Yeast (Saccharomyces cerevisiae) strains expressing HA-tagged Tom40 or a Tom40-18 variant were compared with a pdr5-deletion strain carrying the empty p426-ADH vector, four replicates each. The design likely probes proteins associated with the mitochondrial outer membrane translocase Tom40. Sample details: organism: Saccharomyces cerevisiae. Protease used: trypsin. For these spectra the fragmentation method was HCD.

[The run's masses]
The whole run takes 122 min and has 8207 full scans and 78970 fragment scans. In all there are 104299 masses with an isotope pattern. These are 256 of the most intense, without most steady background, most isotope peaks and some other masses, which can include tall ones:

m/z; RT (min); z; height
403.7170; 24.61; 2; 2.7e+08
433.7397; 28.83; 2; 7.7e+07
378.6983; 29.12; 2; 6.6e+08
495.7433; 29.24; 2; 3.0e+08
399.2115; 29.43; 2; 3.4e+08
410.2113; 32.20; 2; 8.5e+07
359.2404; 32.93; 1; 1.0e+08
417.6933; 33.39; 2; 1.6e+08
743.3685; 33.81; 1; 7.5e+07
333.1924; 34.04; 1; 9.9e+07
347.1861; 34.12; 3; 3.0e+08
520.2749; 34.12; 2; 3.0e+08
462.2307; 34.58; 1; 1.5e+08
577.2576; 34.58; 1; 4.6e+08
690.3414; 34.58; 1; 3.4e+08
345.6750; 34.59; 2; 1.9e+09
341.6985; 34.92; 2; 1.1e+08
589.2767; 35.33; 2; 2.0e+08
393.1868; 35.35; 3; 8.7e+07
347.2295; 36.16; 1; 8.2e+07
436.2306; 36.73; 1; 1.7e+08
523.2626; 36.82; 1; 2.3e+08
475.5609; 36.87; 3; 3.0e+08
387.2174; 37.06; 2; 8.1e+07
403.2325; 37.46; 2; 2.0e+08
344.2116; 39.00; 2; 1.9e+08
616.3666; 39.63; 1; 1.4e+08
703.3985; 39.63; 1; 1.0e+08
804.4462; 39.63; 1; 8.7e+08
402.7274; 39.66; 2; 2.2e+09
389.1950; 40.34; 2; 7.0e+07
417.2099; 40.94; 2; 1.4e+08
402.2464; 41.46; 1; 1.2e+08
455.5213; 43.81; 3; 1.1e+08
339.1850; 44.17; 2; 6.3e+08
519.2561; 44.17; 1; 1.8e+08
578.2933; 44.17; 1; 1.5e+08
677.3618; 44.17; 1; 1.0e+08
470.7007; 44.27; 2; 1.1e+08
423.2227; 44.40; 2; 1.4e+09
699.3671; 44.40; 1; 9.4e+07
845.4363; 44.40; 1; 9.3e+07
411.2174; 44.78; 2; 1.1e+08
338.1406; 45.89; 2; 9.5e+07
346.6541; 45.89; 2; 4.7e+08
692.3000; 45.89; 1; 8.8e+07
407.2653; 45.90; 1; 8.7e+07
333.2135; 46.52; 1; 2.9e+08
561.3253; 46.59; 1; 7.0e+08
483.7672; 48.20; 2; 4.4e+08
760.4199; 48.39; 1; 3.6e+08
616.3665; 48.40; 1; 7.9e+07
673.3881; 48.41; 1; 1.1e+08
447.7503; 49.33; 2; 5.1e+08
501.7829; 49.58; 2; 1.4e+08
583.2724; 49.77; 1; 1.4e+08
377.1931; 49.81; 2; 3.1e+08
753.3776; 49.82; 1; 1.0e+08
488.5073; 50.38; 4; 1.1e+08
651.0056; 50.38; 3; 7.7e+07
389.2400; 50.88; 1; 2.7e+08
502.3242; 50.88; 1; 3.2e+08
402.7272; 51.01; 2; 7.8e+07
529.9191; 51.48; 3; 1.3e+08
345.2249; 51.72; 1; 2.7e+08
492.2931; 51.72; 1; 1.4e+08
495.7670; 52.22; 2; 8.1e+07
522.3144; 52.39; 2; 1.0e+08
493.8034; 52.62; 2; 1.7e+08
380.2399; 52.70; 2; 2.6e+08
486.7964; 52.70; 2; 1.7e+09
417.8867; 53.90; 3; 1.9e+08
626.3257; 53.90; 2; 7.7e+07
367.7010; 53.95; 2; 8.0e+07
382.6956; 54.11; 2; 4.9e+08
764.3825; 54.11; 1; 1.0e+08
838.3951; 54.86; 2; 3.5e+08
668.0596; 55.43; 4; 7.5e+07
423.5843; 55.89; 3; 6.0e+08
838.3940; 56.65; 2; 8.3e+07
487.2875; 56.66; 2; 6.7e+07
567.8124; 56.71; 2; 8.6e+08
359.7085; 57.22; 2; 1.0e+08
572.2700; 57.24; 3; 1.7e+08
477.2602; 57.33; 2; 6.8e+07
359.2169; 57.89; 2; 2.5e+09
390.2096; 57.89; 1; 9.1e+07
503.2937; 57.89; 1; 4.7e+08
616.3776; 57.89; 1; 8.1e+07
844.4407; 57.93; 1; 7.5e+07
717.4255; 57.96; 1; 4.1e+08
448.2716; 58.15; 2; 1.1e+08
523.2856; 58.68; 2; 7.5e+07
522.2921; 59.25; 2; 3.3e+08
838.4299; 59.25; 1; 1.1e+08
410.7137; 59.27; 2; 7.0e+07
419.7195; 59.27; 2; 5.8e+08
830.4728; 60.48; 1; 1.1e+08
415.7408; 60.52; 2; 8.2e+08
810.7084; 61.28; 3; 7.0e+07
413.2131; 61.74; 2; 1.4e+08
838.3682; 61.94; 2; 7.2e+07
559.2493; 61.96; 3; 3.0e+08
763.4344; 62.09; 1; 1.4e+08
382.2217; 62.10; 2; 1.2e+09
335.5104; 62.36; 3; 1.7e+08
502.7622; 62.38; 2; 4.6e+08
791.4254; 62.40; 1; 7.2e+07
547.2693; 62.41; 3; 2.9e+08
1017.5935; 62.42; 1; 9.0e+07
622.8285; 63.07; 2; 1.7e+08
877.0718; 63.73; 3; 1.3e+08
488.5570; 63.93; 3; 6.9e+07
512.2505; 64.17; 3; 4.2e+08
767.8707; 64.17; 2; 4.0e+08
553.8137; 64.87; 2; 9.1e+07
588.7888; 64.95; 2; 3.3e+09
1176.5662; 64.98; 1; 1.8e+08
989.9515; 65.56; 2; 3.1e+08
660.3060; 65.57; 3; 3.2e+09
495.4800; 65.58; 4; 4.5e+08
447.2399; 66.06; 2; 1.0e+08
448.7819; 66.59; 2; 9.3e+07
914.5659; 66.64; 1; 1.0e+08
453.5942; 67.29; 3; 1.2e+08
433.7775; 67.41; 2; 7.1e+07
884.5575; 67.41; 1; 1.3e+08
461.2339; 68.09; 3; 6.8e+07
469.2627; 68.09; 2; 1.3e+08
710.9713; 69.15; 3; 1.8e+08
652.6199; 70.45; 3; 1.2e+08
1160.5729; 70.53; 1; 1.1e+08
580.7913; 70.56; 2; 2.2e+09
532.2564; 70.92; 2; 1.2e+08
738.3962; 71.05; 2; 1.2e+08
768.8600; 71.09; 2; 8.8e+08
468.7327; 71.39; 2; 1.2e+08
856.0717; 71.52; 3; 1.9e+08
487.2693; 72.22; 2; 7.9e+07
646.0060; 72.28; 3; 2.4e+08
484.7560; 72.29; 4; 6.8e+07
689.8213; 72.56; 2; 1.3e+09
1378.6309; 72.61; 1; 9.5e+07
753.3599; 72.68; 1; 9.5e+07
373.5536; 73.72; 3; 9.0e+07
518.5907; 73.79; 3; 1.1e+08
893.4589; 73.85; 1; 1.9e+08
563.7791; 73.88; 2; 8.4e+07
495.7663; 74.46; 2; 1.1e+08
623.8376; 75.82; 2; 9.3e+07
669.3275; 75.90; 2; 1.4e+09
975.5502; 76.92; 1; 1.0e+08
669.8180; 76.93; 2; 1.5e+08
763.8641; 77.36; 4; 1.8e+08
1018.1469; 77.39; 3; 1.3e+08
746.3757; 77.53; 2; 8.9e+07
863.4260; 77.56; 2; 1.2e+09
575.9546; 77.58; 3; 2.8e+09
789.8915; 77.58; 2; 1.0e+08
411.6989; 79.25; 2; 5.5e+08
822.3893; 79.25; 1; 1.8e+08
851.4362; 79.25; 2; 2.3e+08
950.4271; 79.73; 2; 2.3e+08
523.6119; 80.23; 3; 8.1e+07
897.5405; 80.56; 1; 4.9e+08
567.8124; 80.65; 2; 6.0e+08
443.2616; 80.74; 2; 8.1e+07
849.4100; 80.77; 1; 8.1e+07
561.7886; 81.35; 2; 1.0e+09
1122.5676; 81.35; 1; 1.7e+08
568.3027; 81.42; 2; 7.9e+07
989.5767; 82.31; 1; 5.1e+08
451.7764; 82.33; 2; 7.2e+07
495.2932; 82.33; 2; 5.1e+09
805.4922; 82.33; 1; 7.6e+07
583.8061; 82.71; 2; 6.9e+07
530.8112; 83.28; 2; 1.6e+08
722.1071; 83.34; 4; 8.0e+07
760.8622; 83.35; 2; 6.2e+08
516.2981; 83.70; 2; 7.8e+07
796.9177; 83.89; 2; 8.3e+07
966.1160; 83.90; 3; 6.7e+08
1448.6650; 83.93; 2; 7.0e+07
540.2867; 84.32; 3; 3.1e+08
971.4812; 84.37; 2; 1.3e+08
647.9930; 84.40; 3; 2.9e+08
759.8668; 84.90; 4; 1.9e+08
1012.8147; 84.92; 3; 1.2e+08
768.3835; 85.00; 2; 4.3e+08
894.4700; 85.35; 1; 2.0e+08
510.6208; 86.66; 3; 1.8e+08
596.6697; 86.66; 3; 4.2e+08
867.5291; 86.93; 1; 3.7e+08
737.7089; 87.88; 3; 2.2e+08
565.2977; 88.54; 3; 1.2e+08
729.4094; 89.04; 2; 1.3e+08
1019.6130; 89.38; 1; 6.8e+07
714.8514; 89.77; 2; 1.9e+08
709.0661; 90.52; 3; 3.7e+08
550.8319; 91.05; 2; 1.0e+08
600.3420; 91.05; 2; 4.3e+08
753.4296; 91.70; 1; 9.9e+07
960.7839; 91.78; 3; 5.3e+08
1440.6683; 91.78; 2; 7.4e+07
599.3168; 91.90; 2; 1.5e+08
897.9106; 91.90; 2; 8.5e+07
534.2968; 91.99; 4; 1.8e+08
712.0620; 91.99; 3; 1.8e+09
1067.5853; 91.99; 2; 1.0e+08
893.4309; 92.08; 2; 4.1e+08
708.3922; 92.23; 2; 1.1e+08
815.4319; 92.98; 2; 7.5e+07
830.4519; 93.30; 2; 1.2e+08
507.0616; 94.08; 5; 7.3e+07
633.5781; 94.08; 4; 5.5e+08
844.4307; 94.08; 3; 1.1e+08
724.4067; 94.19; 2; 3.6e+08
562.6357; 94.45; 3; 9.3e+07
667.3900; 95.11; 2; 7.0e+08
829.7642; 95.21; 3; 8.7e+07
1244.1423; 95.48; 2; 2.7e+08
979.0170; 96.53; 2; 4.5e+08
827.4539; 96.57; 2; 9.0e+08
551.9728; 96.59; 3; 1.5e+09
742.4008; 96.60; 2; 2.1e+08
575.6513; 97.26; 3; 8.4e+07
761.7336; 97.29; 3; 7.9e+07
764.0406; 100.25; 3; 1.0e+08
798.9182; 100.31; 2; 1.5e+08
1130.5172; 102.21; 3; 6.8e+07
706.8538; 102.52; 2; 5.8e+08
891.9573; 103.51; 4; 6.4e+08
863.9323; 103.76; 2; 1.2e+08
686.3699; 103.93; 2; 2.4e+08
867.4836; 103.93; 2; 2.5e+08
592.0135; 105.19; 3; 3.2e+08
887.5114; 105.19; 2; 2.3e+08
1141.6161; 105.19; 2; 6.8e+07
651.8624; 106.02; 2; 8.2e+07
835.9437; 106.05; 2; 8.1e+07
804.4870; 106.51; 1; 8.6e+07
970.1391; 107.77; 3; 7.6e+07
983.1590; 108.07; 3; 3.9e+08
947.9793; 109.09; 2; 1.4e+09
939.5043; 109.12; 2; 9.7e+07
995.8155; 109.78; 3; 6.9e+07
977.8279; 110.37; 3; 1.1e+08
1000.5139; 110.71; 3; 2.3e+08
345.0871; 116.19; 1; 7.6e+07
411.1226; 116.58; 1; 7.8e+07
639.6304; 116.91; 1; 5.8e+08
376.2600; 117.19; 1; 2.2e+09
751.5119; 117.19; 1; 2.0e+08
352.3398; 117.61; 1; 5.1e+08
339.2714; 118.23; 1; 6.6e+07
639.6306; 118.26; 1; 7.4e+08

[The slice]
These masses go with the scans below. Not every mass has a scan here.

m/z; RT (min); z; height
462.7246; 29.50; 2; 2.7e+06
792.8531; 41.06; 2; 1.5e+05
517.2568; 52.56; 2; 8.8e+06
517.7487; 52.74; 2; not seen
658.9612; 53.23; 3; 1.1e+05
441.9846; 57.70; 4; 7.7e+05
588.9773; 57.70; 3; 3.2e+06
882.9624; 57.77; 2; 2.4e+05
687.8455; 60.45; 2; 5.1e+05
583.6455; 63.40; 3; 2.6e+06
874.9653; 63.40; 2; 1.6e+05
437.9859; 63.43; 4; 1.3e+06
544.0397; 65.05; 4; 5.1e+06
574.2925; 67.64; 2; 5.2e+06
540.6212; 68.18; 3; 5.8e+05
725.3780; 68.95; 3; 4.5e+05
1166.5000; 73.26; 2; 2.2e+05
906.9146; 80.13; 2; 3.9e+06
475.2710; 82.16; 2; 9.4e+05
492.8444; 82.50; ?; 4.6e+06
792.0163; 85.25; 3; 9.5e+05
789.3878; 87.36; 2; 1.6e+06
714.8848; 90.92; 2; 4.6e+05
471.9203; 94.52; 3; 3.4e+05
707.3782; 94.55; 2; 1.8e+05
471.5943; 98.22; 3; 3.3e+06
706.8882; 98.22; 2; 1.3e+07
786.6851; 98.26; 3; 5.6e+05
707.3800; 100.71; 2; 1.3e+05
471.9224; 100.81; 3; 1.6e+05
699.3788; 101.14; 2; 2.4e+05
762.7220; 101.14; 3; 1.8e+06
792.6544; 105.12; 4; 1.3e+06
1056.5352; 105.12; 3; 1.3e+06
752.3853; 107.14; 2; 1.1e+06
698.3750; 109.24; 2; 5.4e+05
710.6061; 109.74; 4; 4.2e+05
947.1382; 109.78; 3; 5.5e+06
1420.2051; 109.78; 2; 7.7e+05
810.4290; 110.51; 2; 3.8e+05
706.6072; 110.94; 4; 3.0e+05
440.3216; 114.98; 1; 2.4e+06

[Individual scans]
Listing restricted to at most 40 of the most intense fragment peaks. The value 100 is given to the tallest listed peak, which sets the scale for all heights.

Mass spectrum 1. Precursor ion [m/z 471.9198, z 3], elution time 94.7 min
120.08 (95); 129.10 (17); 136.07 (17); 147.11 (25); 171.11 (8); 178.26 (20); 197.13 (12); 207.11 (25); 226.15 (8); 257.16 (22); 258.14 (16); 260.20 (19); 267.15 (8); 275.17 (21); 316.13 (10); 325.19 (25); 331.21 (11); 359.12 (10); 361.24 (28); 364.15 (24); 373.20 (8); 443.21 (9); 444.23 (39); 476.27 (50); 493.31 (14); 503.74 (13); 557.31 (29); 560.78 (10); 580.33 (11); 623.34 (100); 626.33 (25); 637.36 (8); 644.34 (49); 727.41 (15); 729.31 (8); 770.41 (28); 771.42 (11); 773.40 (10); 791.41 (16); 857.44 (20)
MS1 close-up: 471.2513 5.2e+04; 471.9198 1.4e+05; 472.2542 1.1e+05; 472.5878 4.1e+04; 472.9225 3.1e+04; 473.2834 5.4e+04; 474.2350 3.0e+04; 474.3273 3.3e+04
Candidate: KPM(ox)ALSFFDTLK (confidence 0.99)
Fragment matches:
120.08	imm(F)
129.10	y1-H2O
147.11	y1
226.15	b2
260.20	y2
316.13	int(PM(ox)A)
361.24	y3
364.15	int(FDT)
444.23	b4
476.27	y4
493.31	b5-CH4SO
557.31	b5
623.34	y5
626.33	b6-H2O
644.34	b6
727.41	b7-CH4SO
770.41	y6
773.40	b7-H2O
791.41	b7
857.44	y7

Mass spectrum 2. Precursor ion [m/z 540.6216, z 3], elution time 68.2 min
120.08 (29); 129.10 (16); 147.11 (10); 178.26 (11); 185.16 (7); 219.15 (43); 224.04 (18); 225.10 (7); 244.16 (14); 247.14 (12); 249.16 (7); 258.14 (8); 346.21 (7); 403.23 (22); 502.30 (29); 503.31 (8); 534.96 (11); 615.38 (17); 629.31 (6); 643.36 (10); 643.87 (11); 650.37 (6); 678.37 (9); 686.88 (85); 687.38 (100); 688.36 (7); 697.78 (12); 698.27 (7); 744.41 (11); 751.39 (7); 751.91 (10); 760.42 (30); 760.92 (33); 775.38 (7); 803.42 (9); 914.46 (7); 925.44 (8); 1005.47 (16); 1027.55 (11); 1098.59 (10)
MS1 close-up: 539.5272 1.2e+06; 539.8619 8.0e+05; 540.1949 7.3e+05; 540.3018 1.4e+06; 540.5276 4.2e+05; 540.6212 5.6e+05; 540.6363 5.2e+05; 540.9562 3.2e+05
Candidate: KSVTETETEIVVER (confidence 0.90)
Fragment matches:
403.23	y3
502.30	y4
615.38	y5
629.31	b6-NH3
775.38	b7
1005.47	b9

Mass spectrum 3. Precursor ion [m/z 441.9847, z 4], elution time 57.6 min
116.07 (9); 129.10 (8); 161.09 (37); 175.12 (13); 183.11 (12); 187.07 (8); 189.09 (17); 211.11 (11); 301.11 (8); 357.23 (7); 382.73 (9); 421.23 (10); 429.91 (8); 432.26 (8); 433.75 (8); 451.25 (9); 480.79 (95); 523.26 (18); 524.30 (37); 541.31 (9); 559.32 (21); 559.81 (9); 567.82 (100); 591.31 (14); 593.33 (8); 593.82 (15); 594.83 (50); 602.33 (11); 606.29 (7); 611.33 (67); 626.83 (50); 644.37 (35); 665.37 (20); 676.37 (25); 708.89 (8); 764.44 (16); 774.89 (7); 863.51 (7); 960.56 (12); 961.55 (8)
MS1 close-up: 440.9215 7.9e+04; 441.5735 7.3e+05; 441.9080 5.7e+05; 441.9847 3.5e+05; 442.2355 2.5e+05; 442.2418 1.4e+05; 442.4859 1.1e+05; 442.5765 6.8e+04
Candidate: LNGEVAERPQHLVM(ox)R (confidence 0.90)
Fragment matches:
175.12	y1
211.11	b2-NH3
357.23	y3-CH4SO
421.23	y3
451.25	y11+++
559.32	y9-CH4SO++
591.31	y9++
594.83	y10-CH4SO++
626.83	y10++
644.37	y11-CH4SO++
676.37	y11++

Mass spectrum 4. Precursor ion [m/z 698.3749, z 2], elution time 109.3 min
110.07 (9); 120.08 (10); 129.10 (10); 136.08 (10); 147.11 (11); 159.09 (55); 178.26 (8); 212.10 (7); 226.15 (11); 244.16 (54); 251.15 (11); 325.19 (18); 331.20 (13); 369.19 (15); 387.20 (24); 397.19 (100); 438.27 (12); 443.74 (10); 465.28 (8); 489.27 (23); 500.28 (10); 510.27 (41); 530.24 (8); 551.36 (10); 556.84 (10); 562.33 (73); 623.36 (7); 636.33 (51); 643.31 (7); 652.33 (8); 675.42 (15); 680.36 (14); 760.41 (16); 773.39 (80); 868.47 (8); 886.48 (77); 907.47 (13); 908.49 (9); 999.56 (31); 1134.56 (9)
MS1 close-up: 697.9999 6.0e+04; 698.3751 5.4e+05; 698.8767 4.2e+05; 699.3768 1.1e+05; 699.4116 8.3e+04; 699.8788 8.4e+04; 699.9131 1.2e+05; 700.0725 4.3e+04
Candidate: LN(-nh3)WILHFGTSPK (confidence 0.70) / something unlisted (confidence 0.30)
Fragment matches:
110.07	imm(H)
120.08	imm(F)
129.10	y1-H2O
147.11	y1
159.09	imm(W)
226.15	y2-H2O
244.16	y2
251.15	int(LH)
331.20	y3
369.19	a3
387.20	y7++
397.19	b3
443.74	y8++
489.27	y5
500.28	y9++
510.27	b4
623.36	b5
636.33	y6
760.41	b6
773.39	y7
868.47	y8-H2O
886.48	y8
999.56	y9
1134.56	b10-H2O

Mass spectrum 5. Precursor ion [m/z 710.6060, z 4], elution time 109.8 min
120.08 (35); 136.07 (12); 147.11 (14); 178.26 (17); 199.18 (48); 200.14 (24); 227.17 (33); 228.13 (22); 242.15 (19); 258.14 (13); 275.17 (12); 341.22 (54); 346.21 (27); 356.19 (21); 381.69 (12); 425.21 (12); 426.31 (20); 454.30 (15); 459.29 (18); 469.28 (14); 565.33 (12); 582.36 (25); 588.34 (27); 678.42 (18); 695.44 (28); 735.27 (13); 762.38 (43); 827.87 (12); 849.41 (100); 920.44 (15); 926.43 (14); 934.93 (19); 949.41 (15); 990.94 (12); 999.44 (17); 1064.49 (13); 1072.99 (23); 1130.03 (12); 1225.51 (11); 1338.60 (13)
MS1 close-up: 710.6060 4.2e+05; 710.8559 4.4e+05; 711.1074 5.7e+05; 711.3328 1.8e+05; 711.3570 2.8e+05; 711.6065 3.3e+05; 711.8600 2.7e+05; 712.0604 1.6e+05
Candidate: LLNIQIFETIYHASM[+15.9949]EASC[+71.0371]ELAQK (confidence 0.90)
Fragment matches:
120.08	imm(F)
136.07	imm(Y)
147.11	y1
199.18	a2
200.14	int(LN-CO)
227.17	b2
228.13	int(LN)
242.15	int(IQ)
258.14	y2-NH3
275.17	y2
341.22	b3
346.21	y3
356.19	int(NIQ)
381.69	y6++
425.21	y7++
426.31	a4
454.30	b4
459.29	y4
469.28	int(LNIQ)
565.33	b5-NH3
582.36	b5
588.34	y5
678.42	b6-NH3
695.44	b6
762.38	y6
827.87	y14++
849.41	y7
920.44	y8
926.43	y16-NH3++
934.93	y16++
990.94	y17-NH3++
999.44	y17++
1064.49	y18-NH3++
1072.99	y18++

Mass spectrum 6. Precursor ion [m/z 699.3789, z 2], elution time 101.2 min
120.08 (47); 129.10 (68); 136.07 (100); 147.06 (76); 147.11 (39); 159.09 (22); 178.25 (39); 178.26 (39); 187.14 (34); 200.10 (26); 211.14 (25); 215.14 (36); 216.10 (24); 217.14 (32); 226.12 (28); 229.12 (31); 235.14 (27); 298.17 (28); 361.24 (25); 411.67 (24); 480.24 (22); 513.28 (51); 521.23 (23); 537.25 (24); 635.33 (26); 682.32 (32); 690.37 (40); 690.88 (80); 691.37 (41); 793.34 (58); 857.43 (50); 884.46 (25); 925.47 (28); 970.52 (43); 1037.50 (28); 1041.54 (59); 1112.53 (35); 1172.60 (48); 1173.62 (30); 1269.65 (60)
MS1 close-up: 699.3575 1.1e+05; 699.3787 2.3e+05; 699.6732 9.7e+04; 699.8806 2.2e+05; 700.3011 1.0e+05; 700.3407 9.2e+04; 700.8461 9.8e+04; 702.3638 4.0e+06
Against scan 1, the neutral mass is about 15.99 Da lighter. Shared peaks include scan 1's y1, y3 and y7.
Candidate: KPMALSFFDTLK (confidence 0.99)
Fragment matches:
120.08	imm(F)
129.10	y1-H2O
147.11	y1
361.24	y3
635.33	y11++
690.37	prec-H2O++
857.43	y7
970.52	y8
1037.50	b9
1172.60	y10
1269.65	y11

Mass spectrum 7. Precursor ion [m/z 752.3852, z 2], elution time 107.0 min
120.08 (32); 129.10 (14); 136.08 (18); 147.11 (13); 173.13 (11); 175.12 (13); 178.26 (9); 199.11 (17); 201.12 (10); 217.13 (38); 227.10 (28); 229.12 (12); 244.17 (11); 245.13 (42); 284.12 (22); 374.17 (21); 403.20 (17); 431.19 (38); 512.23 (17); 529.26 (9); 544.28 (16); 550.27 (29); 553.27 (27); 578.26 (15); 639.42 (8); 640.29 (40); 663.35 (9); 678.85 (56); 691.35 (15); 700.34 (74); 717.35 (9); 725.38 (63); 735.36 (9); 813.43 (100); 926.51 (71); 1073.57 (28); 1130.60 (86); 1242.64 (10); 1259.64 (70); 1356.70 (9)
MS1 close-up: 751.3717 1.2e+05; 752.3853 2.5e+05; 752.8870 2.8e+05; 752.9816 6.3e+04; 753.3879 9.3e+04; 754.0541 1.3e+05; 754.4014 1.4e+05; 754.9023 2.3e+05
Candidate: FPEGFIIFYTNR (confidence 0.99)
Fragment matches:
120.08	imm(F)
136.08	imm(Y)
175.12	y1
199.11	int(PE-CO)
217.13	a2
227.10	int(PE)
245.13	b2
284.12	int(PEG)
374.17	b3
403.20	a4
431.19	b4
544.28	int(PEGFI)
550.27	a5
553.27	y4
578.26	b5
663.35	a6
678.85	y11++
691.35	b6
700.34	y5
813.43	y6
926.51	y7
1073.57	y8
1130.60	y9
1259.64	y10
1356.70	y11

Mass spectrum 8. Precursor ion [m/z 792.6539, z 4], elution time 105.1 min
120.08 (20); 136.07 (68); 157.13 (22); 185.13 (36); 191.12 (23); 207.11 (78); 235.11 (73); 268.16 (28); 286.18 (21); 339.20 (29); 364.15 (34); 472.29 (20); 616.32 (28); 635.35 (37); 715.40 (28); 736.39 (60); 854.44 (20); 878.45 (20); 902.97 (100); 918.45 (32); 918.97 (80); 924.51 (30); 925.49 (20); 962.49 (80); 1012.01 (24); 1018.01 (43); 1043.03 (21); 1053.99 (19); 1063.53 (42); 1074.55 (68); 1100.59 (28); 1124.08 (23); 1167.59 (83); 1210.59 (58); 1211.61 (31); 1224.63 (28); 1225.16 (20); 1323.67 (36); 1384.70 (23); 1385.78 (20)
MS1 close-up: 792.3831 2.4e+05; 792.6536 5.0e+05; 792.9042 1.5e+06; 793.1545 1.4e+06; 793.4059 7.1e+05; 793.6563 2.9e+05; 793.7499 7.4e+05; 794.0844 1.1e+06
Candidate: YAEAGASAISVLTEPHWFHGSLQDLVNVR (confidence 0.90)
Fragment matches:
120.08	imm(F)
136.07	imm(Y)
157.13	int(AI-CO)
185.13	int(AI)
207.11	a2
235.11	b2
364.15	b3
715.40	y6
854.44	y14++
902.97	y15++
1018.01	y17++
1053.99	b20-H2O++
1074.55	y18++
1100.59	y10
1124.08	y19++
1167.59	y20++

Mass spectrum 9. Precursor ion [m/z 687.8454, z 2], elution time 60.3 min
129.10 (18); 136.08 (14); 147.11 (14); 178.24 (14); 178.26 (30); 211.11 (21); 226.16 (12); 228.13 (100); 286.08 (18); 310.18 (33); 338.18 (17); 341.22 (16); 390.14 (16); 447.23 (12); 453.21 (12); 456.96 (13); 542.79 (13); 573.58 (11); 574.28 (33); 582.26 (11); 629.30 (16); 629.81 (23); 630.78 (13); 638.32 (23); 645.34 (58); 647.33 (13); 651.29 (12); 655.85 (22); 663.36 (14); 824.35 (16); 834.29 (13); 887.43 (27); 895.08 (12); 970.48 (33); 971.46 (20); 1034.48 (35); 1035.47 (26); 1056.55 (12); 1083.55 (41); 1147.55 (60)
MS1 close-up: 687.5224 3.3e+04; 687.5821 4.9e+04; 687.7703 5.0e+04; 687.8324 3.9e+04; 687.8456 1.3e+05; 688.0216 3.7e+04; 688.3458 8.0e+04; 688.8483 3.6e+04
Candidate: VQIM(ox)QNPTHYK (confidence 0.99)
Fragment matches:
129.10	y1-H2O
136.08	imm(Y)
147.11	y1
211.11	b2-NH3
228.13	b2
310.18	y2
341.22	b3
447.23	y3
574.28	y9++
629.30	y10-H2O++
629.81	y10-NH3++
638.32	y10++
645.34	y5
655.85	prec-CH4SO++
887.43	y7
1034.48	y8
1083.55	y9-CH4SO
1147.55	y9

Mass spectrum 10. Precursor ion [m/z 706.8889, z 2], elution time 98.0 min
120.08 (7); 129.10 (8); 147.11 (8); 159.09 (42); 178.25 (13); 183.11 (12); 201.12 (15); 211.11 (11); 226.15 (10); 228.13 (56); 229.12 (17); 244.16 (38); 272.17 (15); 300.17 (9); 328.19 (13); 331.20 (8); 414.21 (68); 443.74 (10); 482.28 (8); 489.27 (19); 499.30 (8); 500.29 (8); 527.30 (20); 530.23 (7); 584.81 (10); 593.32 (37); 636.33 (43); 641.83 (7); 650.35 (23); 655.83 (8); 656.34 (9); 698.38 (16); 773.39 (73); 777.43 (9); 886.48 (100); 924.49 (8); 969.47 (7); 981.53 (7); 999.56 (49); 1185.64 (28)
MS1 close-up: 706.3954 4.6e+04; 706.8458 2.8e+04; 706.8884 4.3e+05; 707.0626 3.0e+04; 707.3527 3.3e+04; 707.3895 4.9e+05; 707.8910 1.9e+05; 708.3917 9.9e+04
Candidate: LNWILHFGTSPK (confidence 0.99)
Fragment matches:
120.08	imm(F)
129.10	y1-H2O
147.11	y1
159.09	imm(W)
211.11	b2-NH3
226.15	y2-H2O
228.13	b2
244.16	y2
272.17	int(WI-CO)
300.17	int(WI)
331.20	y3
414.21	b3
443.74	y8++
489.27	y5
499.30	a4
500.29	y9++
527.30	b4
584.81	y10-NH3++
593.32	y10++
636.33	y6
641.83	y11-NH3++
650.35	y11++
698.38	prec-NH3++
773.39	y7
886.48	y8
981.53	b8
999.56	y9
1185.64	y10

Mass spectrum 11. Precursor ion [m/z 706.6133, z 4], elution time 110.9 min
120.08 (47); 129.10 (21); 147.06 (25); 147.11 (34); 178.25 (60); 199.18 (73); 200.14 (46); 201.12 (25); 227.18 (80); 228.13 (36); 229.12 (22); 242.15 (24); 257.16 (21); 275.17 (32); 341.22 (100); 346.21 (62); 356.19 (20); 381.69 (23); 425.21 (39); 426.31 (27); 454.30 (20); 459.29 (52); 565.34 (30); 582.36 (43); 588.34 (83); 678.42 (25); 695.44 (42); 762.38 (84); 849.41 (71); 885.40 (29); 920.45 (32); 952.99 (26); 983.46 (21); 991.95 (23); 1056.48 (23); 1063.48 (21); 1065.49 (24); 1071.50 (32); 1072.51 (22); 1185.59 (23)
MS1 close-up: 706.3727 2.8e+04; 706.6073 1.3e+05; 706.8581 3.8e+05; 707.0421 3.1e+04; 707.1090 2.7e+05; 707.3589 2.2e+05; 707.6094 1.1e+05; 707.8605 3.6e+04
Against scan 5, the neutral mass is about 15.97 Da lighter. The peaks in common include scan 5's y3, y4, y5, y6, y6++, y7, y7++ and y8.
Candidate: LLNIQIFETIYHASMEASC[+71.0371]ELAQK (confidence 0.90)
Fragment matches:
120.08	imm(F)
129.10	y1-H2O
147.11	y1
199.18	a2
200.14	int(LN-CO)
227.18	b2
228.13	int(LN)
242.15	int(IQ)
257.16	y2-H2O
275.17	y2
341.22	b3
346.21	y3
356.19	int(NIQ)
381.69	y6++
425.21	y7++
426.31	a4
454.30	b4
459.29	y4
565.34	b5-NH3
582.36	b5
588.34	y5
678.42	b6-NH3
695.44	b6
762.38	y6
849.41	y7
920.45	y8
1056.48	y18-NH3++

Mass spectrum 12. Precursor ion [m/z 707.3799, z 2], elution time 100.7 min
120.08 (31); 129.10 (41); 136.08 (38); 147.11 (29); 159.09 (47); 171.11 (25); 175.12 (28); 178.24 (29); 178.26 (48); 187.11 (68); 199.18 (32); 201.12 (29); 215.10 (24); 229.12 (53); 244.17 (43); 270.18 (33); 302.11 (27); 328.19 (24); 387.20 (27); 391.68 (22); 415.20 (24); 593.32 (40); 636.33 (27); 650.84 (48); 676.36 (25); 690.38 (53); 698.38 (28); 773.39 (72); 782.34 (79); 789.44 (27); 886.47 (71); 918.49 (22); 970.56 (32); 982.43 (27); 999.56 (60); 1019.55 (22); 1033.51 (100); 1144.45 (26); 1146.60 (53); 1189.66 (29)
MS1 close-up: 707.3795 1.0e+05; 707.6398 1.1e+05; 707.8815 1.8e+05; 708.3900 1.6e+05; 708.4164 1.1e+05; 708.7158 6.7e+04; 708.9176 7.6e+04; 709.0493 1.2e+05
Against scan 10, this peptide measures about 0.98 Da heavier. Recurring here: that scan's y1, y2, y6, y7, y8, y9 and y10++. Moved by the same mass, divided by the ion's charge: scan 10's b2 to 229.12, b3 to 415.20, y11++ to 650.84.
Candidate: LN(deam)WILHFGTSPK (confidence 0.99)
Fragment matches:
120.08	imm(F)
129.10	y1-H2O
147.11	y1
159.09	imm(W)
201.12	a2
229.12	b2
244.17	y2
302.11	int(N(deam)W)
387.20	y7++
415.20	b3
593.32	y10++
636.33	y6
650.84	y11++
698.38	prec-H2O++
773.39	y7
886.47	y8
999.56	y9

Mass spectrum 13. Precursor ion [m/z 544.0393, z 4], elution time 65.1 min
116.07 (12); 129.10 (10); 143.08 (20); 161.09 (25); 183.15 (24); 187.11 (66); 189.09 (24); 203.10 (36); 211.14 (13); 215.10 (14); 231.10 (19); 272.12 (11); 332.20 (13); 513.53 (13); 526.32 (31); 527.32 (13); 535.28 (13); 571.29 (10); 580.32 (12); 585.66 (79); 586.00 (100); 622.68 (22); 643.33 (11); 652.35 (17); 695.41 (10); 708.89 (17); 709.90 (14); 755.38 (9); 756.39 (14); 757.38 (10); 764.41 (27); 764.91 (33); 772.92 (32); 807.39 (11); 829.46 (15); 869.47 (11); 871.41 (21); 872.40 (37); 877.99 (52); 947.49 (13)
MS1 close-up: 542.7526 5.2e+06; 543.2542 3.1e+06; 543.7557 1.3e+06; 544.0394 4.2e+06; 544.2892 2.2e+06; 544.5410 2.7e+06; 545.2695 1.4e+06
Candidate: STTEPIQLNNKHDLHLGQK (confidence 0.99)
Fragment matches:
129.10	y1-H2O
161.09	a2
189.09	b2
272.12	b3-H2O
332.20	y3
585.66	y15+++
586.00	y15+++ isotope
652.35	y11++
695.41	y6
708.89	y12++
757.38	b7
764.41	y13-NH3++
764.91	y13-NH3++ isotope
772.92	y13++
829.46	y14++
869.47	y15-NH3++
877.99	y15++
947.49	y8

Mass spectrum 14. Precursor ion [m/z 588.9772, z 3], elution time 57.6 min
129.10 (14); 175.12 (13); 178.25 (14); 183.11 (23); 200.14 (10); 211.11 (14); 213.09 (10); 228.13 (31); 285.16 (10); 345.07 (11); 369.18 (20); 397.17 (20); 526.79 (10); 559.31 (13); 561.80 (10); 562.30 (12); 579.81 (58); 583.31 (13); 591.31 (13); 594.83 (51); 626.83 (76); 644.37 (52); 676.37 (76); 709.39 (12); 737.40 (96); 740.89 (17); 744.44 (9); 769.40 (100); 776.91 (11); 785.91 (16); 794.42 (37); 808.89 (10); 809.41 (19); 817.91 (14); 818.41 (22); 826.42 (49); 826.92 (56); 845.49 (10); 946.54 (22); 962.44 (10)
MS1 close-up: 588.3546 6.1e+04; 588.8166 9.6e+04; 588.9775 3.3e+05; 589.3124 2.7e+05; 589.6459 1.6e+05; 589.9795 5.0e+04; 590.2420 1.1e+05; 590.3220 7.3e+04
The same neutral mass as scan 3, in a different charge state and at about the same time. The peaks in common include that scan's y1, y9++, y10++ and y11++.
Candidate: LNGEVAERPQHLVM(ox)R (confidence 0.99)
Fragment matches:
175.12	y1
200.14	a2
211.11	b2-NH3
228.13	b2
285.16	b3
397.17	b4-NH3
526.79	y8++
559.31	y9-CH4SO++
583.31	prec-NH3+++
591.31	y9++
594.83	y10-CH4SO++
626.83	y10++
644.37	y11-CH4SO++
676.37	y11++
737.40	y13-CH4SO++
740.89	y12++
769.40	y13++
794.42	y14-CH4SO++
817.91	y14-NH3++
818.41	y14-NH3++ isotope
826.42	y14++
826.92	y14++ isotope

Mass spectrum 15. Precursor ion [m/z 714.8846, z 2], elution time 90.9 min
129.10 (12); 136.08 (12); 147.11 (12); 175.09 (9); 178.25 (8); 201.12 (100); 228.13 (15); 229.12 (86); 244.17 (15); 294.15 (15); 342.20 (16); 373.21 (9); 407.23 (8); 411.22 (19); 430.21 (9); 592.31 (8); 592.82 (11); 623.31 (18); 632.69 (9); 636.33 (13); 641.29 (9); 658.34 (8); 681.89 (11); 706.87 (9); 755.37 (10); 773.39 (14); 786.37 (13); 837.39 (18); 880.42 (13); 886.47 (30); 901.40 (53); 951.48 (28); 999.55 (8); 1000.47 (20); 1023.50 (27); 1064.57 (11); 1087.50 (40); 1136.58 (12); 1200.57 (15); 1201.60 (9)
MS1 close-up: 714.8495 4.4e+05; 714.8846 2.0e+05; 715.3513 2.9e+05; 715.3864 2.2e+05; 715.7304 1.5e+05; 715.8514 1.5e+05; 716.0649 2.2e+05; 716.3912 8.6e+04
Relative to scan 10, this peptide measures about 15.99 Da heavier. Recurring here: scan 10's b2, y1, y2, y6, y7, y8 and y9. Moved by the same mass, divided by the ion's charge: that scan's b3 to 430.21, y11++ to 658.34.
Candidate: LNW(ox)ILHFGTSPK (confidence 0.90)
Fragment matches:
129.10	y1-H2O
147.11	y1
228.13	b2
244.17	y2
430.21	b3
592.31	y10-H2O++
592.82	y10-NH3++
636.33	y6
658.34	y11++
755.37	y7-H2O
773.39	y7
886.47	y8
999.55	y9

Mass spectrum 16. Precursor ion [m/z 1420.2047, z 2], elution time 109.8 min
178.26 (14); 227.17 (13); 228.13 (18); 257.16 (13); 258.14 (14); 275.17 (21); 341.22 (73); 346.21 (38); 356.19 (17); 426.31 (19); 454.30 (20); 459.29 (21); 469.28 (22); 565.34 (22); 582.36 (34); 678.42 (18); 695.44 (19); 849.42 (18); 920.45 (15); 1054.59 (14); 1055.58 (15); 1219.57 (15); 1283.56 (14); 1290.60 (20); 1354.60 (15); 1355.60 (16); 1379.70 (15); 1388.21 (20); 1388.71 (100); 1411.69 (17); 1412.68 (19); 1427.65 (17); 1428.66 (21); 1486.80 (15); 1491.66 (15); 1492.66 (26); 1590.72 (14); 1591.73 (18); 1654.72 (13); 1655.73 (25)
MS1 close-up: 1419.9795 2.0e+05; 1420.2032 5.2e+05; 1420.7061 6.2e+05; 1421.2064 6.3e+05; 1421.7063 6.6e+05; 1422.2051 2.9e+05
Same neutral mass as scan 5, at another charge and at about the same time. The peaks in common include that scan's b4, b5, b6, y2, y3, y4, y7 and y8.
Candidate: LLNIQIFETIYHASM[+15.9949]EASC[+71.0371]ELAQK (confidence 0.90)
Fragment matches:
227.17	b2
228.13	int(LN)
257.16	y2-H2O
258.14	y2-NH3
275.17	y2
341.22	b3
346.21	y3
356.19	int(NIQ)
426.31	a4
454.30	b4
459.29	y4
469.28	int(LNIQ)
565.34	b5-NH3
582.36	b5
678.42	b6-NH3
695.44	b6
849.42	y7
920.45	y8
1054.59	b9-H2O
1055.58	b9-NH3
1283.56	y11
1290.60	y12-CH4SO
1354.60	y12
1355.60	y12 isotope
1388.21	prec-CH4SO++
1411.69	prec-NH3++
1427.65	y13-CH4SO
1428.66	y13-CH4SO isotope
1491.66	y13
1492.66	y13 isotope
1590.72	y14-CH4SO
1591.73	y14-CH4SO isotope
1654.72	y14
1655.73	y14 isotope

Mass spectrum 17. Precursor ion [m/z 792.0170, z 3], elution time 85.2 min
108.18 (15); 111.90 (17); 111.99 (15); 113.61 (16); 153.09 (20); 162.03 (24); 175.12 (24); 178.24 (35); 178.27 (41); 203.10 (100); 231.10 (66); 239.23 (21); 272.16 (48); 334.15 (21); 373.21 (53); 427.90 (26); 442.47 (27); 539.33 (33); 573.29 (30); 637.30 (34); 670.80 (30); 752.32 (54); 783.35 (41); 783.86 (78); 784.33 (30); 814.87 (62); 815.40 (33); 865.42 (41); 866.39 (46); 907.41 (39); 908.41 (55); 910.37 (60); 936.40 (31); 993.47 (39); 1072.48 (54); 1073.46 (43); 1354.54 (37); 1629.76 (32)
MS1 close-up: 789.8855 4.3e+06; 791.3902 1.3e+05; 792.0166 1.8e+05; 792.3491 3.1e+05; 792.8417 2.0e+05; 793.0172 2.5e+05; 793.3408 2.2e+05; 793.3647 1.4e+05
Candidate: TESADELPDHDAEVLDSIM(ox)DR (confidence 0.90)
Fragment matches:
175.12	y1
203.10	a2
231.10	b2
637.30	y5
752.32	y6
814.87	y14++
865.42	y7
1072.48	y19++

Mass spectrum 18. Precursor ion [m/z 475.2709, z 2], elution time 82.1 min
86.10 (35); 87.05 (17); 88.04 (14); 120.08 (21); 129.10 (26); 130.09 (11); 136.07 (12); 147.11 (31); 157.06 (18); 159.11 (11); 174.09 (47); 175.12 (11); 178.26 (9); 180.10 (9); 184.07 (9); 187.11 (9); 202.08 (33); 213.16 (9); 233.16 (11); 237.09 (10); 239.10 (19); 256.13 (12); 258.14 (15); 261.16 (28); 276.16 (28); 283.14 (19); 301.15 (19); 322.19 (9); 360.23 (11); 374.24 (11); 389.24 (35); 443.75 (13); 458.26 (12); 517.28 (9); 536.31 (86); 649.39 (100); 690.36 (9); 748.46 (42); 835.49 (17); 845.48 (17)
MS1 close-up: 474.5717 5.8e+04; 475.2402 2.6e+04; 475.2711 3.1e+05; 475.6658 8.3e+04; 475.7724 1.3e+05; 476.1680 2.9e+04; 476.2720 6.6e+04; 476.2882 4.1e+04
Candidate: NSVIFLEK (confidence 0.99)
Fragment matches:
86.10	imm(L/I)
87.05	a1
120.08	imm(F)
129.10	y1-H2O
130.09	y1-NH3
147.11	y1
159.11	int(SV-CO)
174.09	a2
184.07	b2-H2O
187.11	int(SV)
202.08	b2
213.16	int(VI)
233.16	int(IF-CO)
258.14	y2-H2O
261.16	int(IF)
276.16	y2
283.14	b3-H2O
301.15	b3
360.23	int(VIF)
374.24	int(IFL)
389.24	y3
536.31	y4
649.39	y5
748.46	y6
835.49	y7

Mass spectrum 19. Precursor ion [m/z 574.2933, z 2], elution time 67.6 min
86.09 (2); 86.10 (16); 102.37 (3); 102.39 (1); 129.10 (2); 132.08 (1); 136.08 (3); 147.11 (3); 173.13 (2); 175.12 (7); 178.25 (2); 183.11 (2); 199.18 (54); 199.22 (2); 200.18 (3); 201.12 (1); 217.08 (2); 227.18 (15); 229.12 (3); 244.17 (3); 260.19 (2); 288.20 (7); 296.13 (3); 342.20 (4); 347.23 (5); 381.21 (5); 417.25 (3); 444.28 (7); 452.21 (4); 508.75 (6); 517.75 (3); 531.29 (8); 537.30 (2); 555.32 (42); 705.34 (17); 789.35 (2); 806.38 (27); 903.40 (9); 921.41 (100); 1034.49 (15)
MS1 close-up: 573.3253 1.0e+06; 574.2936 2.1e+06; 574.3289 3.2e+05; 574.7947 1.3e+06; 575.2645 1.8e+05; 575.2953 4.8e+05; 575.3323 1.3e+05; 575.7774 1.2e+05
Candidate: LLDTC[+71.0371]NEIR (confidence 0.90)
Fragment matches:
86.10	imm(L/I)
175.12	y1
199.18	a2
201.12	int(LD-CO)
217.08	int(DT)
227.18	b2
229.12	int(LD)
288.20	y2
342.20	b3
417.25	y3
508.75	y8-H2O++
517.75	y8++
531.29	y4
705.34	y5
789.35	y6-NH3
806.38	y6
903.40	y7-H2O
921.41	y7
1034.49	y8

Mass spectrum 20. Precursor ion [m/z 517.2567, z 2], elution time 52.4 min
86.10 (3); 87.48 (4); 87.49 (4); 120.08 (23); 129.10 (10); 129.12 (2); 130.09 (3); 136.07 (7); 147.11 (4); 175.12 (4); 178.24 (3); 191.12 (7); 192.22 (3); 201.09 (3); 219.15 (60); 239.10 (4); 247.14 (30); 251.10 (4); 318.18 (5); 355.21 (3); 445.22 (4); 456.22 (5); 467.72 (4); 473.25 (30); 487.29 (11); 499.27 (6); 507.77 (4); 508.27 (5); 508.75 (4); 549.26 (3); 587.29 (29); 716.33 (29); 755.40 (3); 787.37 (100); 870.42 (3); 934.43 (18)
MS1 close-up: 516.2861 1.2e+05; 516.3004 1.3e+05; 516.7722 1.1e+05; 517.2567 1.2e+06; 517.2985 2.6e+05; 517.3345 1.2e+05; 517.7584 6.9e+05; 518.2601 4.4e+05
Candidate: VFAENPNSR (confidence 0.99)
Fragment matches:
120.08	imm(F)
175.12	y1
201.09	int(AE)
219.15	a2
247.14	b2
318.18	b3
456.22	y4-NH3
467.72	y8++
473.25	y4
587.29	y5
716.33	y6
787.37	y7
934.43	y8

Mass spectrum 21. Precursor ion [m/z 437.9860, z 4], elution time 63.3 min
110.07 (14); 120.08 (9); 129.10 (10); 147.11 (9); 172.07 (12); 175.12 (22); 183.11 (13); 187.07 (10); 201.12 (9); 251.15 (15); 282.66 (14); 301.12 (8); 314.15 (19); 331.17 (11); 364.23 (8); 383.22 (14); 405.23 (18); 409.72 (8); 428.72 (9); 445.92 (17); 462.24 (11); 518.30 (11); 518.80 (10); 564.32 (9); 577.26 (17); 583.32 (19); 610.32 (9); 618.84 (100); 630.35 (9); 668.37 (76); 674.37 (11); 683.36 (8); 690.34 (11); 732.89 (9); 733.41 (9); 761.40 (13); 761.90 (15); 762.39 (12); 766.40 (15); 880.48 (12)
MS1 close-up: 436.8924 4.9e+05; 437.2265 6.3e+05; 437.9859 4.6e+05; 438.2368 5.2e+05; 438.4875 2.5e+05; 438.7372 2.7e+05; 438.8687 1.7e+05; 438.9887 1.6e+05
Relative to scan 3, this peptide measures about 15.99 Da lighter. Shared peaks include that scan's y1. Moved by the same mass, divided by the ion's charge: that scan's y3 to 405.23, y9++ to 583.32, y10++ to 618.84, y11++ to 668.37, y11+++ to 445.92.
Candidate: LNGEVAERPQHLVMR (confidence 0.99)
Fragment matches:
110.07	imm(H)
172.07	int(NG)
175.12	y1
187.07	int(GE)
251.15	y4-NH3++
405.23	y3
445.92	y11+++
518.80	y8++
583.32	y9++
610.32	y10-NH3++
618.84	y10++
668.37	y11++
732.89	y12++
761.40	y13++
761.90	y13++ isotope
766.40	y6-NH3
880.48	y7

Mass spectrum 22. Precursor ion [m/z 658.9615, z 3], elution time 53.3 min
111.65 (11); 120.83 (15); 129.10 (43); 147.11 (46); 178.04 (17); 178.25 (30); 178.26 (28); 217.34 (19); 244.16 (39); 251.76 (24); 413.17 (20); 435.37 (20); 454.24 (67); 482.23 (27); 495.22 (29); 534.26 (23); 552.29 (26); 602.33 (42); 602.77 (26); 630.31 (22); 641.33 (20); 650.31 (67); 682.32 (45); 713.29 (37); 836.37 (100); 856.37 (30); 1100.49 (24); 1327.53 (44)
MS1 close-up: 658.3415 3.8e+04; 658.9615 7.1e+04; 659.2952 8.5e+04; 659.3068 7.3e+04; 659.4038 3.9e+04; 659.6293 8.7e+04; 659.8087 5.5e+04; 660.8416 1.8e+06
Candidate: NKPNPPPGSDDC[+71.0371]YC[+71.0371]TPK (confidence 0.90)
Fragment matches:
129.10	y1-H2O
147.11	y1
244.16	y2
454.24	b4
534.26	b5-NH3
682.32	y5
856.37	y6
1327.53	y11

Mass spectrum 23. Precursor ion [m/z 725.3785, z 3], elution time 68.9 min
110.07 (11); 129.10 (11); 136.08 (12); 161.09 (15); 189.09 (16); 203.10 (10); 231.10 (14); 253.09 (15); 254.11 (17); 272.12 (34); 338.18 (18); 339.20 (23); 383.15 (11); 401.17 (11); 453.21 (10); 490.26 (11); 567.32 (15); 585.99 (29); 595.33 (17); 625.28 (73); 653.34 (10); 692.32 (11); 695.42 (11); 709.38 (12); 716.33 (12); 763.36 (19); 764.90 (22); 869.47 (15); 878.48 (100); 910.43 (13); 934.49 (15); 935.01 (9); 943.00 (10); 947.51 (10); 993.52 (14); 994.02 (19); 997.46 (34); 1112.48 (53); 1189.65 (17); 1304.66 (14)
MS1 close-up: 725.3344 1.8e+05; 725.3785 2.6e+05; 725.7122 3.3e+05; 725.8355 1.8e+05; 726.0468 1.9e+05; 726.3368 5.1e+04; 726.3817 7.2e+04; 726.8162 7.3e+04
Relative to scan 13, the neutral mass is about 0.99 Da heavier. The peaks in common include that scan's b2, y6 and y8. Moved by the same mass, divided by the ion's charge: scan 13's y12++ to 709.38, y15++ to 878.48.
Candidate: STTEPIQLN(deam)NKHDLHLGQK (confidence 0.85) / something unlisted (confidence 0.15)
Fragment matches:
110.07	imm(H)
129.10	y1-H2O
161.09	a2
189.09	b2
203.10	int(TT)
231.10	int(TE)
253.09	int(HD)
272.12	b3-H2O
339.20	int(PIQ)
401.17	b4-H2O
567.32	int(PIQLN(deam))
595.33	y10++
695.42	y6
709.38	y12++
764.90	y13-NH3++
869.47	y15-H2O++
878.48	y15++
934.49	y16-NH3++
943.00	y16++
947.51	y8
993.52	y17++
994.02	y17++ isotope
1189.65	y10
1304.66	y11

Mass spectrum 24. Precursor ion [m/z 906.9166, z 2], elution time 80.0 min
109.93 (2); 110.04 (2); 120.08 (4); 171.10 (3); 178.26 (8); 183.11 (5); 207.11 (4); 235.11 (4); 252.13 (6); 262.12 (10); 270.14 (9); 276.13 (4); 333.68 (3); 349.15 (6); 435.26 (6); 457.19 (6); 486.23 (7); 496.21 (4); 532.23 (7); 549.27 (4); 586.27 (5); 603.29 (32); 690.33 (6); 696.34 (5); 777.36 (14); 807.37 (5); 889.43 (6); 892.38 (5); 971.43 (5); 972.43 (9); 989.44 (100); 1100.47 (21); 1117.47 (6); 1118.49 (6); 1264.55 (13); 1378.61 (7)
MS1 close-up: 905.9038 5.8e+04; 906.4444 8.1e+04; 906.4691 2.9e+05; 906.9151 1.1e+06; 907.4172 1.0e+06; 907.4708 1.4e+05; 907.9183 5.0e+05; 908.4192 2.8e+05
Candidate: LSSFNFQPDSSPC[+71.0371]NAK (confidence 0.90)
Fragment matches:
120.08	imm(F)
183.11	b2-H2O
207.11	int(SF-CO)
235.11	int(SF)
262.12	int(FN)
270.14	b3-H2O
349.15	int(SFN)
549.27	b5
586.27	y5-NH3
603.29	y5
690.33	y6
696.34	b6
777.36	y7
807.37	b7-NH3
892.38	y8
971.43	y9-H2O
989.44	y9
1100.47	y10-NH3
1378.61	y12

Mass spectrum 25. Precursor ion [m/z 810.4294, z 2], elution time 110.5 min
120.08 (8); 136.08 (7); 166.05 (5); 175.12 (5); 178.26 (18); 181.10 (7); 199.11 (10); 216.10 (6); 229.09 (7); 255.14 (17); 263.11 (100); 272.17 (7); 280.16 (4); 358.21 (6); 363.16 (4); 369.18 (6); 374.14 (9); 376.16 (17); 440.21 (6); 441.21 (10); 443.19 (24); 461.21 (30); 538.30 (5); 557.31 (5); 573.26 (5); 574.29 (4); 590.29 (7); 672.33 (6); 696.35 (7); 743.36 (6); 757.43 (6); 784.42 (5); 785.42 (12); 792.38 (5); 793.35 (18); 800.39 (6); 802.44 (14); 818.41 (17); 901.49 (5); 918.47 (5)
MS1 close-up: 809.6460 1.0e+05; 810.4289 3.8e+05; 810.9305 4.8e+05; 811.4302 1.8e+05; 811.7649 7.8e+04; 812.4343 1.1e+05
Candidate: LVNTFNLPFLPTPM(ox) (confidence 0.90)
Fragment matches:
120.08	imm(F)
166.05	y1
199.11	y2-CH4SO
216.10	int(NT)
263.11	y2
358.21	int(LPF)
363.16	int(NTF)
443.19	y4-H2O
461.21	y4
557.31	b5-H2O
574.29	y5
672.33	b6-NH3
785.42	b7-NH3
800.39	y7-H2O
802.44	b7
818.41	y7

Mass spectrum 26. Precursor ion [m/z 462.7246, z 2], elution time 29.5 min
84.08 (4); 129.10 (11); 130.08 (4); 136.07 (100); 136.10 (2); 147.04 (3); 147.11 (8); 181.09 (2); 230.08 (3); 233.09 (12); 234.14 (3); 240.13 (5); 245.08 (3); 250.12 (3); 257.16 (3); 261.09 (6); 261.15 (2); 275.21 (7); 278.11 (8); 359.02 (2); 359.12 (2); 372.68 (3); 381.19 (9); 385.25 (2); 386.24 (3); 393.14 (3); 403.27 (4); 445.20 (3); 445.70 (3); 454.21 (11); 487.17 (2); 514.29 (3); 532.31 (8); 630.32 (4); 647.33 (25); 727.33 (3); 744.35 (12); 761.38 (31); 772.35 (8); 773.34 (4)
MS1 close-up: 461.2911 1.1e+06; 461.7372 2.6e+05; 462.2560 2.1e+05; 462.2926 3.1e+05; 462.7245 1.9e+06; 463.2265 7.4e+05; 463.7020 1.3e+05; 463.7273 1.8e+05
Candidate: YNDEQKK (confidence 0.99)
Fragment matches:
84.08	imm(K-NH3)
129.10	y1-H2O
130.08	y1-NH3
136.07	imm(Y)
147.11	y1
230.08	int(ND)
245.08	int(DE)
250.12	a2
257.16	int(QK)
261.09	b2-NH3
275.21	y2
278.11	b2
359.12	int(NDE)
372.68	y6-NH3++
381.19	y6++
385.25	y3-H2O
386.24	y3-NH3
393.14	b3
403.27	y3
454.21	prec-NH3++
514.29	y4-H2O
532.31	y4
647.33	y5
744.35	y6-NH3
761.38	y6

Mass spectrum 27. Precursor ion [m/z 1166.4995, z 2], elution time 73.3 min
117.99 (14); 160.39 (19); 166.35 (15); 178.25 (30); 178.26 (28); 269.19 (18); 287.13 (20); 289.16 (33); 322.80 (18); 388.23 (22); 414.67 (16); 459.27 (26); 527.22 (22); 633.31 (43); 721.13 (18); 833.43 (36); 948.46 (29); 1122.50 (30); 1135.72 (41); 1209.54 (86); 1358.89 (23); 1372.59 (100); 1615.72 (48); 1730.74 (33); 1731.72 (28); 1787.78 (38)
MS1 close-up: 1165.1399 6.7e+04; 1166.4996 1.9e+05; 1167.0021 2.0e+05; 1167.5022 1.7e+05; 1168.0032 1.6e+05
Candidate: GAGGGSSAGN[+0.9840]GSVYSC[+71.0371]DSLC[+71.0371]AVNR (confidence 0.90)
Fragment matches:
289.16	y2
388.23	y3
459.27	y4
527.22	b8-H2O
633.31	y5
833.43	y7
948.46	y8
1122.50	y9
1209.54	y10
1372.59	y11
1615.72	y14
1730.74	y15
1787.78	y16

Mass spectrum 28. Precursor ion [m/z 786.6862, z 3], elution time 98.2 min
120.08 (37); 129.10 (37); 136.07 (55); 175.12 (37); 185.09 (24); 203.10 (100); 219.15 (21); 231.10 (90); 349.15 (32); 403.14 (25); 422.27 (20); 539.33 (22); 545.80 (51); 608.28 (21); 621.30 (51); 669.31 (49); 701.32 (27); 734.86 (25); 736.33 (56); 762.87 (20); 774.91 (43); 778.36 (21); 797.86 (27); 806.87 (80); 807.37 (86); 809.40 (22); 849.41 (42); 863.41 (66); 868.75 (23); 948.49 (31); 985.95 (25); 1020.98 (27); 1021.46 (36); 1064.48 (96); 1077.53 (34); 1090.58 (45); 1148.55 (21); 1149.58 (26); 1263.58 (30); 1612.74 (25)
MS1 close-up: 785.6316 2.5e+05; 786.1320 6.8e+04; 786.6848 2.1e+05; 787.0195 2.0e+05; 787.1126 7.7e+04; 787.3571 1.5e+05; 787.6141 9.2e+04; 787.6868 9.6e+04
Against scan 17, the neutral mass is about 15.99 Da lighter. The peaks in common include that scan's b2 and y1. Shifted by that mass, divided by the ion's charge: scan 17's y5 to 621.30, y6 to 736.33, y14++ to 806.87, y19++ to 1064.48.
Candidate: TESADELPDHDAEVLDSIMDR (confidence 0.99)
Fragment matches:
175.12	y1
203.10	a2
231.10	b2
403.14	int(ESAD)
621.30	y5
736.33	y6
797.86	y14-H2O++
806.87	y14++
807.37	y14++ isotope
849.41	y7
863.41	y15++
948.49	y8
1020.98	y18++
1064.48	y19++
1077.53	y9
1148.55	y10
1263.58	y11
1612.74	y14

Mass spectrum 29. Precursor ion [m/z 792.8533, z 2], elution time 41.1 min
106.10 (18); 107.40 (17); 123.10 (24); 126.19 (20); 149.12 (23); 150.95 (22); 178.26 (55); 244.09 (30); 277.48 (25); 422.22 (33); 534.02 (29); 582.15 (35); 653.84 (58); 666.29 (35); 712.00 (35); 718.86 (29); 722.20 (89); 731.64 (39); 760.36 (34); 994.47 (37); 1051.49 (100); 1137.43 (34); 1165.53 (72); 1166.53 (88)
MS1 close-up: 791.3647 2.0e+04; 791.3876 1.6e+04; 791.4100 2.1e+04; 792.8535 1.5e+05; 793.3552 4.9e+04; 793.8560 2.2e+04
Candidate: SSSSANGTVQEDTSSK (confidence 0.90)
Fragment matches:
244.09	b3-H2O
422.22	y4
666.29	y6
994.47	y9
1051.49	y10
1165.53	y11
1166.53	y11 isotope

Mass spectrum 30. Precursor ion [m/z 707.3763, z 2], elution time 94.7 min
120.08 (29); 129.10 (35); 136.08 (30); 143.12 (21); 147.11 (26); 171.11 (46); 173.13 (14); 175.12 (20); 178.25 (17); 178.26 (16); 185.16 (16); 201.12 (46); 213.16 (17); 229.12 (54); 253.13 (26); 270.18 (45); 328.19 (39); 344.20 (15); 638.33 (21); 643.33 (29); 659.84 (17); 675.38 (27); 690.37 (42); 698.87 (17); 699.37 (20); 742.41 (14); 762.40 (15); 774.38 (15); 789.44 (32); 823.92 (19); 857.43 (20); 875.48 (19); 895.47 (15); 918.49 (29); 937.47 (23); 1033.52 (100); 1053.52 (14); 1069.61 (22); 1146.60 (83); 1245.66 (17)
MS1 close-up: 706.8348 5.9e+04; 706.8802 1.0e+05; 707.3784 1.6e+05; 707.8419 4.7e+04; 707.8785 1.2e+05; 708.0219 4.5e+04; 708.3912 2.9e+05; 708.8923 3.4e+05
Against scan 6, the neutral mass is about 15.99 Da heavier. Shared peaks include scan 6's y1 and y7. Moved by the same mass, divided by the ion's charge: that scan's y11++ to 643.33.
Candidate: KPM(ox)ALSFFDTLK (confidence 0.90)
Fragment matches:
120.08	imm(F)
129.10	y1-H2O
147.11	y1
643.33	y11++
675.38	prec-CH4SO++
698.87	prec-NH3++
699.37	prec-NH3++ isotope
774.38	b7-NH3
857.43	y7
1053.52	b9

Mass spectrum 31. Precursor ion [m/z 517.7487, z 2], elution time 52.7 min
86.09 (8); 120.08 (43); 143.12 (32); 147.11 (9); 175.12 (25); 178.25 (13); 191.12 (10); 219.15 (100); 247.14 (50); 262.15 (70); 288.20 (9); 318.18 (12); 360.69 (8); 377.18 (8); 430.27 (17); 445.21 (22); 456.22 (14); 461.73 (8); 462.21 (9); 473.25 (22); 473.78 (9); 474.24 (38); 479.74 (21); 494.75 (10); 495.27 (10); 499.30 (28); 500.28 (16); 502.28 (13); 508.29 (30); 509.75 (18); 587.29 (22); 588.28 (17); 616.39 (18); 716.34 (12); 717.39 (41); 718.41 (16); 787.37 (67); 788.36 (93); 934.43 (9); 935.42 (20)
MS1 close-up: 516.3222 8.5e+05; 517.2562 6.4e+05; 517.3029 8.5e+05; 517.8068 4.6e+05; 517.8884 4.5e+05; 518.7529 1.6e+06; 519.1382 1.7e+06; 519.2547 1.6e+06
Compared with scan 20, this peptide measures about 0.98 Da heavier. Shared peaks include scan 20's b2, b3 and y1. Shifted by that mass: that scan's y4 to 474.24, y5 to 588.28, y7 to 788.36, y8 to 935.42.
Candidate: VFAENPN(deam)SR (confidence 0.95)
Fragment matches:
120.08	imm(F)
175.12	y1
219.15	a2
247.14	b2
262.15	y2
318.18	b3
377.18	y3
456.22	y4-H2O
474.24	y4
588.28	y5
788.36	y7
935.42	y8

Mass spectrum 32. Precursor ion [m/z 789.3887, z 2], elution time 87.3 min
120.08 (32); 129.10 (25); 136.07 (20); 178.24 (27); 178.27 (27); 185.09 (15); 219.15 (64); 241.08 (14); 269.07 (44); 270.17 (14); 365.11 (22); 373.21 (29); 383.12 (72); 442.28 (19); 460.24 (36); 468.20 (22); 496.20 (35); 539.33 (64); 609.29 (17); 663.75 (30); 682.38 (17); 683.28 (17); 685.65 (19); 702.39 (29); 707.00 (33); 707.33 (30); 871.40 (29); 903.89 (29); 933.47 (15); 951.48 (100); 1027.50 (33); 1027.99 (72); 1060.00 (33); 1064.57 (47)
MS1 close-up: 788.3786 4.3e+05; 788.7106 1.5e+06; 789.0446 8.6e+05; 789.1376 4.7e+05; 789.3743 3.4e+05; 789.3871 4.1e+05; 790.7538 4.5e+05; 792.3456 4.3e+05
Candidate: SPVDDIYQLSTDPK (confidence 0.80) / something unlisted (confidence 0.20)
Fragment matches:
129.10	y1-H2O
136.07	imm(Y)
185.09	b2
460.24	y4
496.20	b5-H2O
609.29	b6-H2O
933.47	y8-H2O
951.48	y8
1064.57	y9

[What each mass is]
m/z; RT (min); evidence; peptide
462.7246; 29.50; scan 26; YNDEQKK
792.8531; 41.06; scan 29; SSSSANGTVQEDTSSK
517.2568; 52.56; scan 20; VFAENPNSR
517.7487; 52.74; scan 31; VFAENPN(deam)SR
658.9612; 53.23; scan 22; NKPNPPPGSDDC[+71.0371]YC[+71.0371]TPK
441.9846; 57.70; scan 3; LNGEVAERPQHLVM(ox)R
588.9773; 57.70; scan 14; LNGEVAERPQHLVM(ox)R
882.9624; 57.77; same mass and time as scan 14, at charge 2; LNGEVAERPQHLVM(ox)R
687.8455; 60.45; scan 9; VQIM(ox)QNPTHYK
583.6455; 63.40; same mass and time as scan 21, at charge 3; LNGEVAERPQHLVMR
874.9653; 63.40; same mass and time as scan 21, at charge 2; LNGEVAERPQHLVMR
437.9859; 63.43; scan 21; LNGEVAERPQHLVMR
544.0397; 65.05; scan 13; STTEPIQLNNKHDLHLGQK
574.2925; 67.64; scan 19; LLDTC[+71.0371]NEIR
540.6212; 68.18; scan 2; KSVTETETEIVVER
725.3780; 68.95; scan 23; STTEPIQLN(deam)NKHDLHLGQK
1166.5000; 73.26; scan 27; GAGGGSSAGN[+0.9840]GSVYSC[+71.0371]DSLC[+71.0371]AVNR
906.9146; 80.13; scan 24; LSSFNFQPDSSPC[+71.0371]NAK
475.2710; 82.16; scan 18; NSVIFLEK
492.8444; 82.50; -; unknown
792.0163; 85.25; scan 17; TESADELPDHDAEVLDSIM(ox)DR
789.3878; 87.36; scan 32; SPVDDIYQLSTDPK (uncertain)
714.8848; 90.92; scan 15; LNW(ox)ILHFGTSPK
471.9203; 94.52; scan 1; KPM(ox)ALSFFDTLK
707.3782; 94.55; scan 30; KPM(ox)ALSFFDTLK
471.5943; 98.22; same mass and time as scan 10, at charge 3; LNWILHFGTSPK
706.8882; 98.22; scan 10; LNWILHFGTSPK
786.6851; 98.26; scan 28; TESADELPDHDAEVLDSIMDR
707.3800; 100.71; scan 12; LN(deam)WILHFGTSPK
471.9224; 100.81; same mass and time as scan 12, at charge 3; LN(deam)WILHFGTSPK
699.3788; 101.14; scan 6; KPMALSFFDTLK
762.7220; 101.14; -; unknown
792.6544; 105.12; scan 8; YAEAGASAISVLTEPHWFHGSLQDLVNVR
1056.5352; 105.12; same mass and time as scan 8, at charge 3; YAEAGASAISVLTEPHWFHGSLQDLVNVR
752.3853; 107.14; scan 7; FPEGFIIFYTNR
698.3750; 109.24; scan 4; LN(-nh3)WILHFGTSPK (uncertain)
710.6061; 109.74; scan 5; LLNIQIFETIYHASM[+15.9949]EASC[+71.0371]ELAQK
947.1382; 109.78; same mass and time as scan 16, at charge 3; LLNIQIFETIYHASM[+15.9949]EASC[+71.0371]ELAQK
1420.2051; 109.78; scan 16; LLNIQIFETIYHASM[+15.9949]EASC[+71.0371]ELAQK
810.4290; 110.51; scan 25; LVNTFNLPFLPTPM(ox)
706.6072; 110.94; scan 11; LLNIQIFETIYHASMEASC[+71.0371]ELAQK
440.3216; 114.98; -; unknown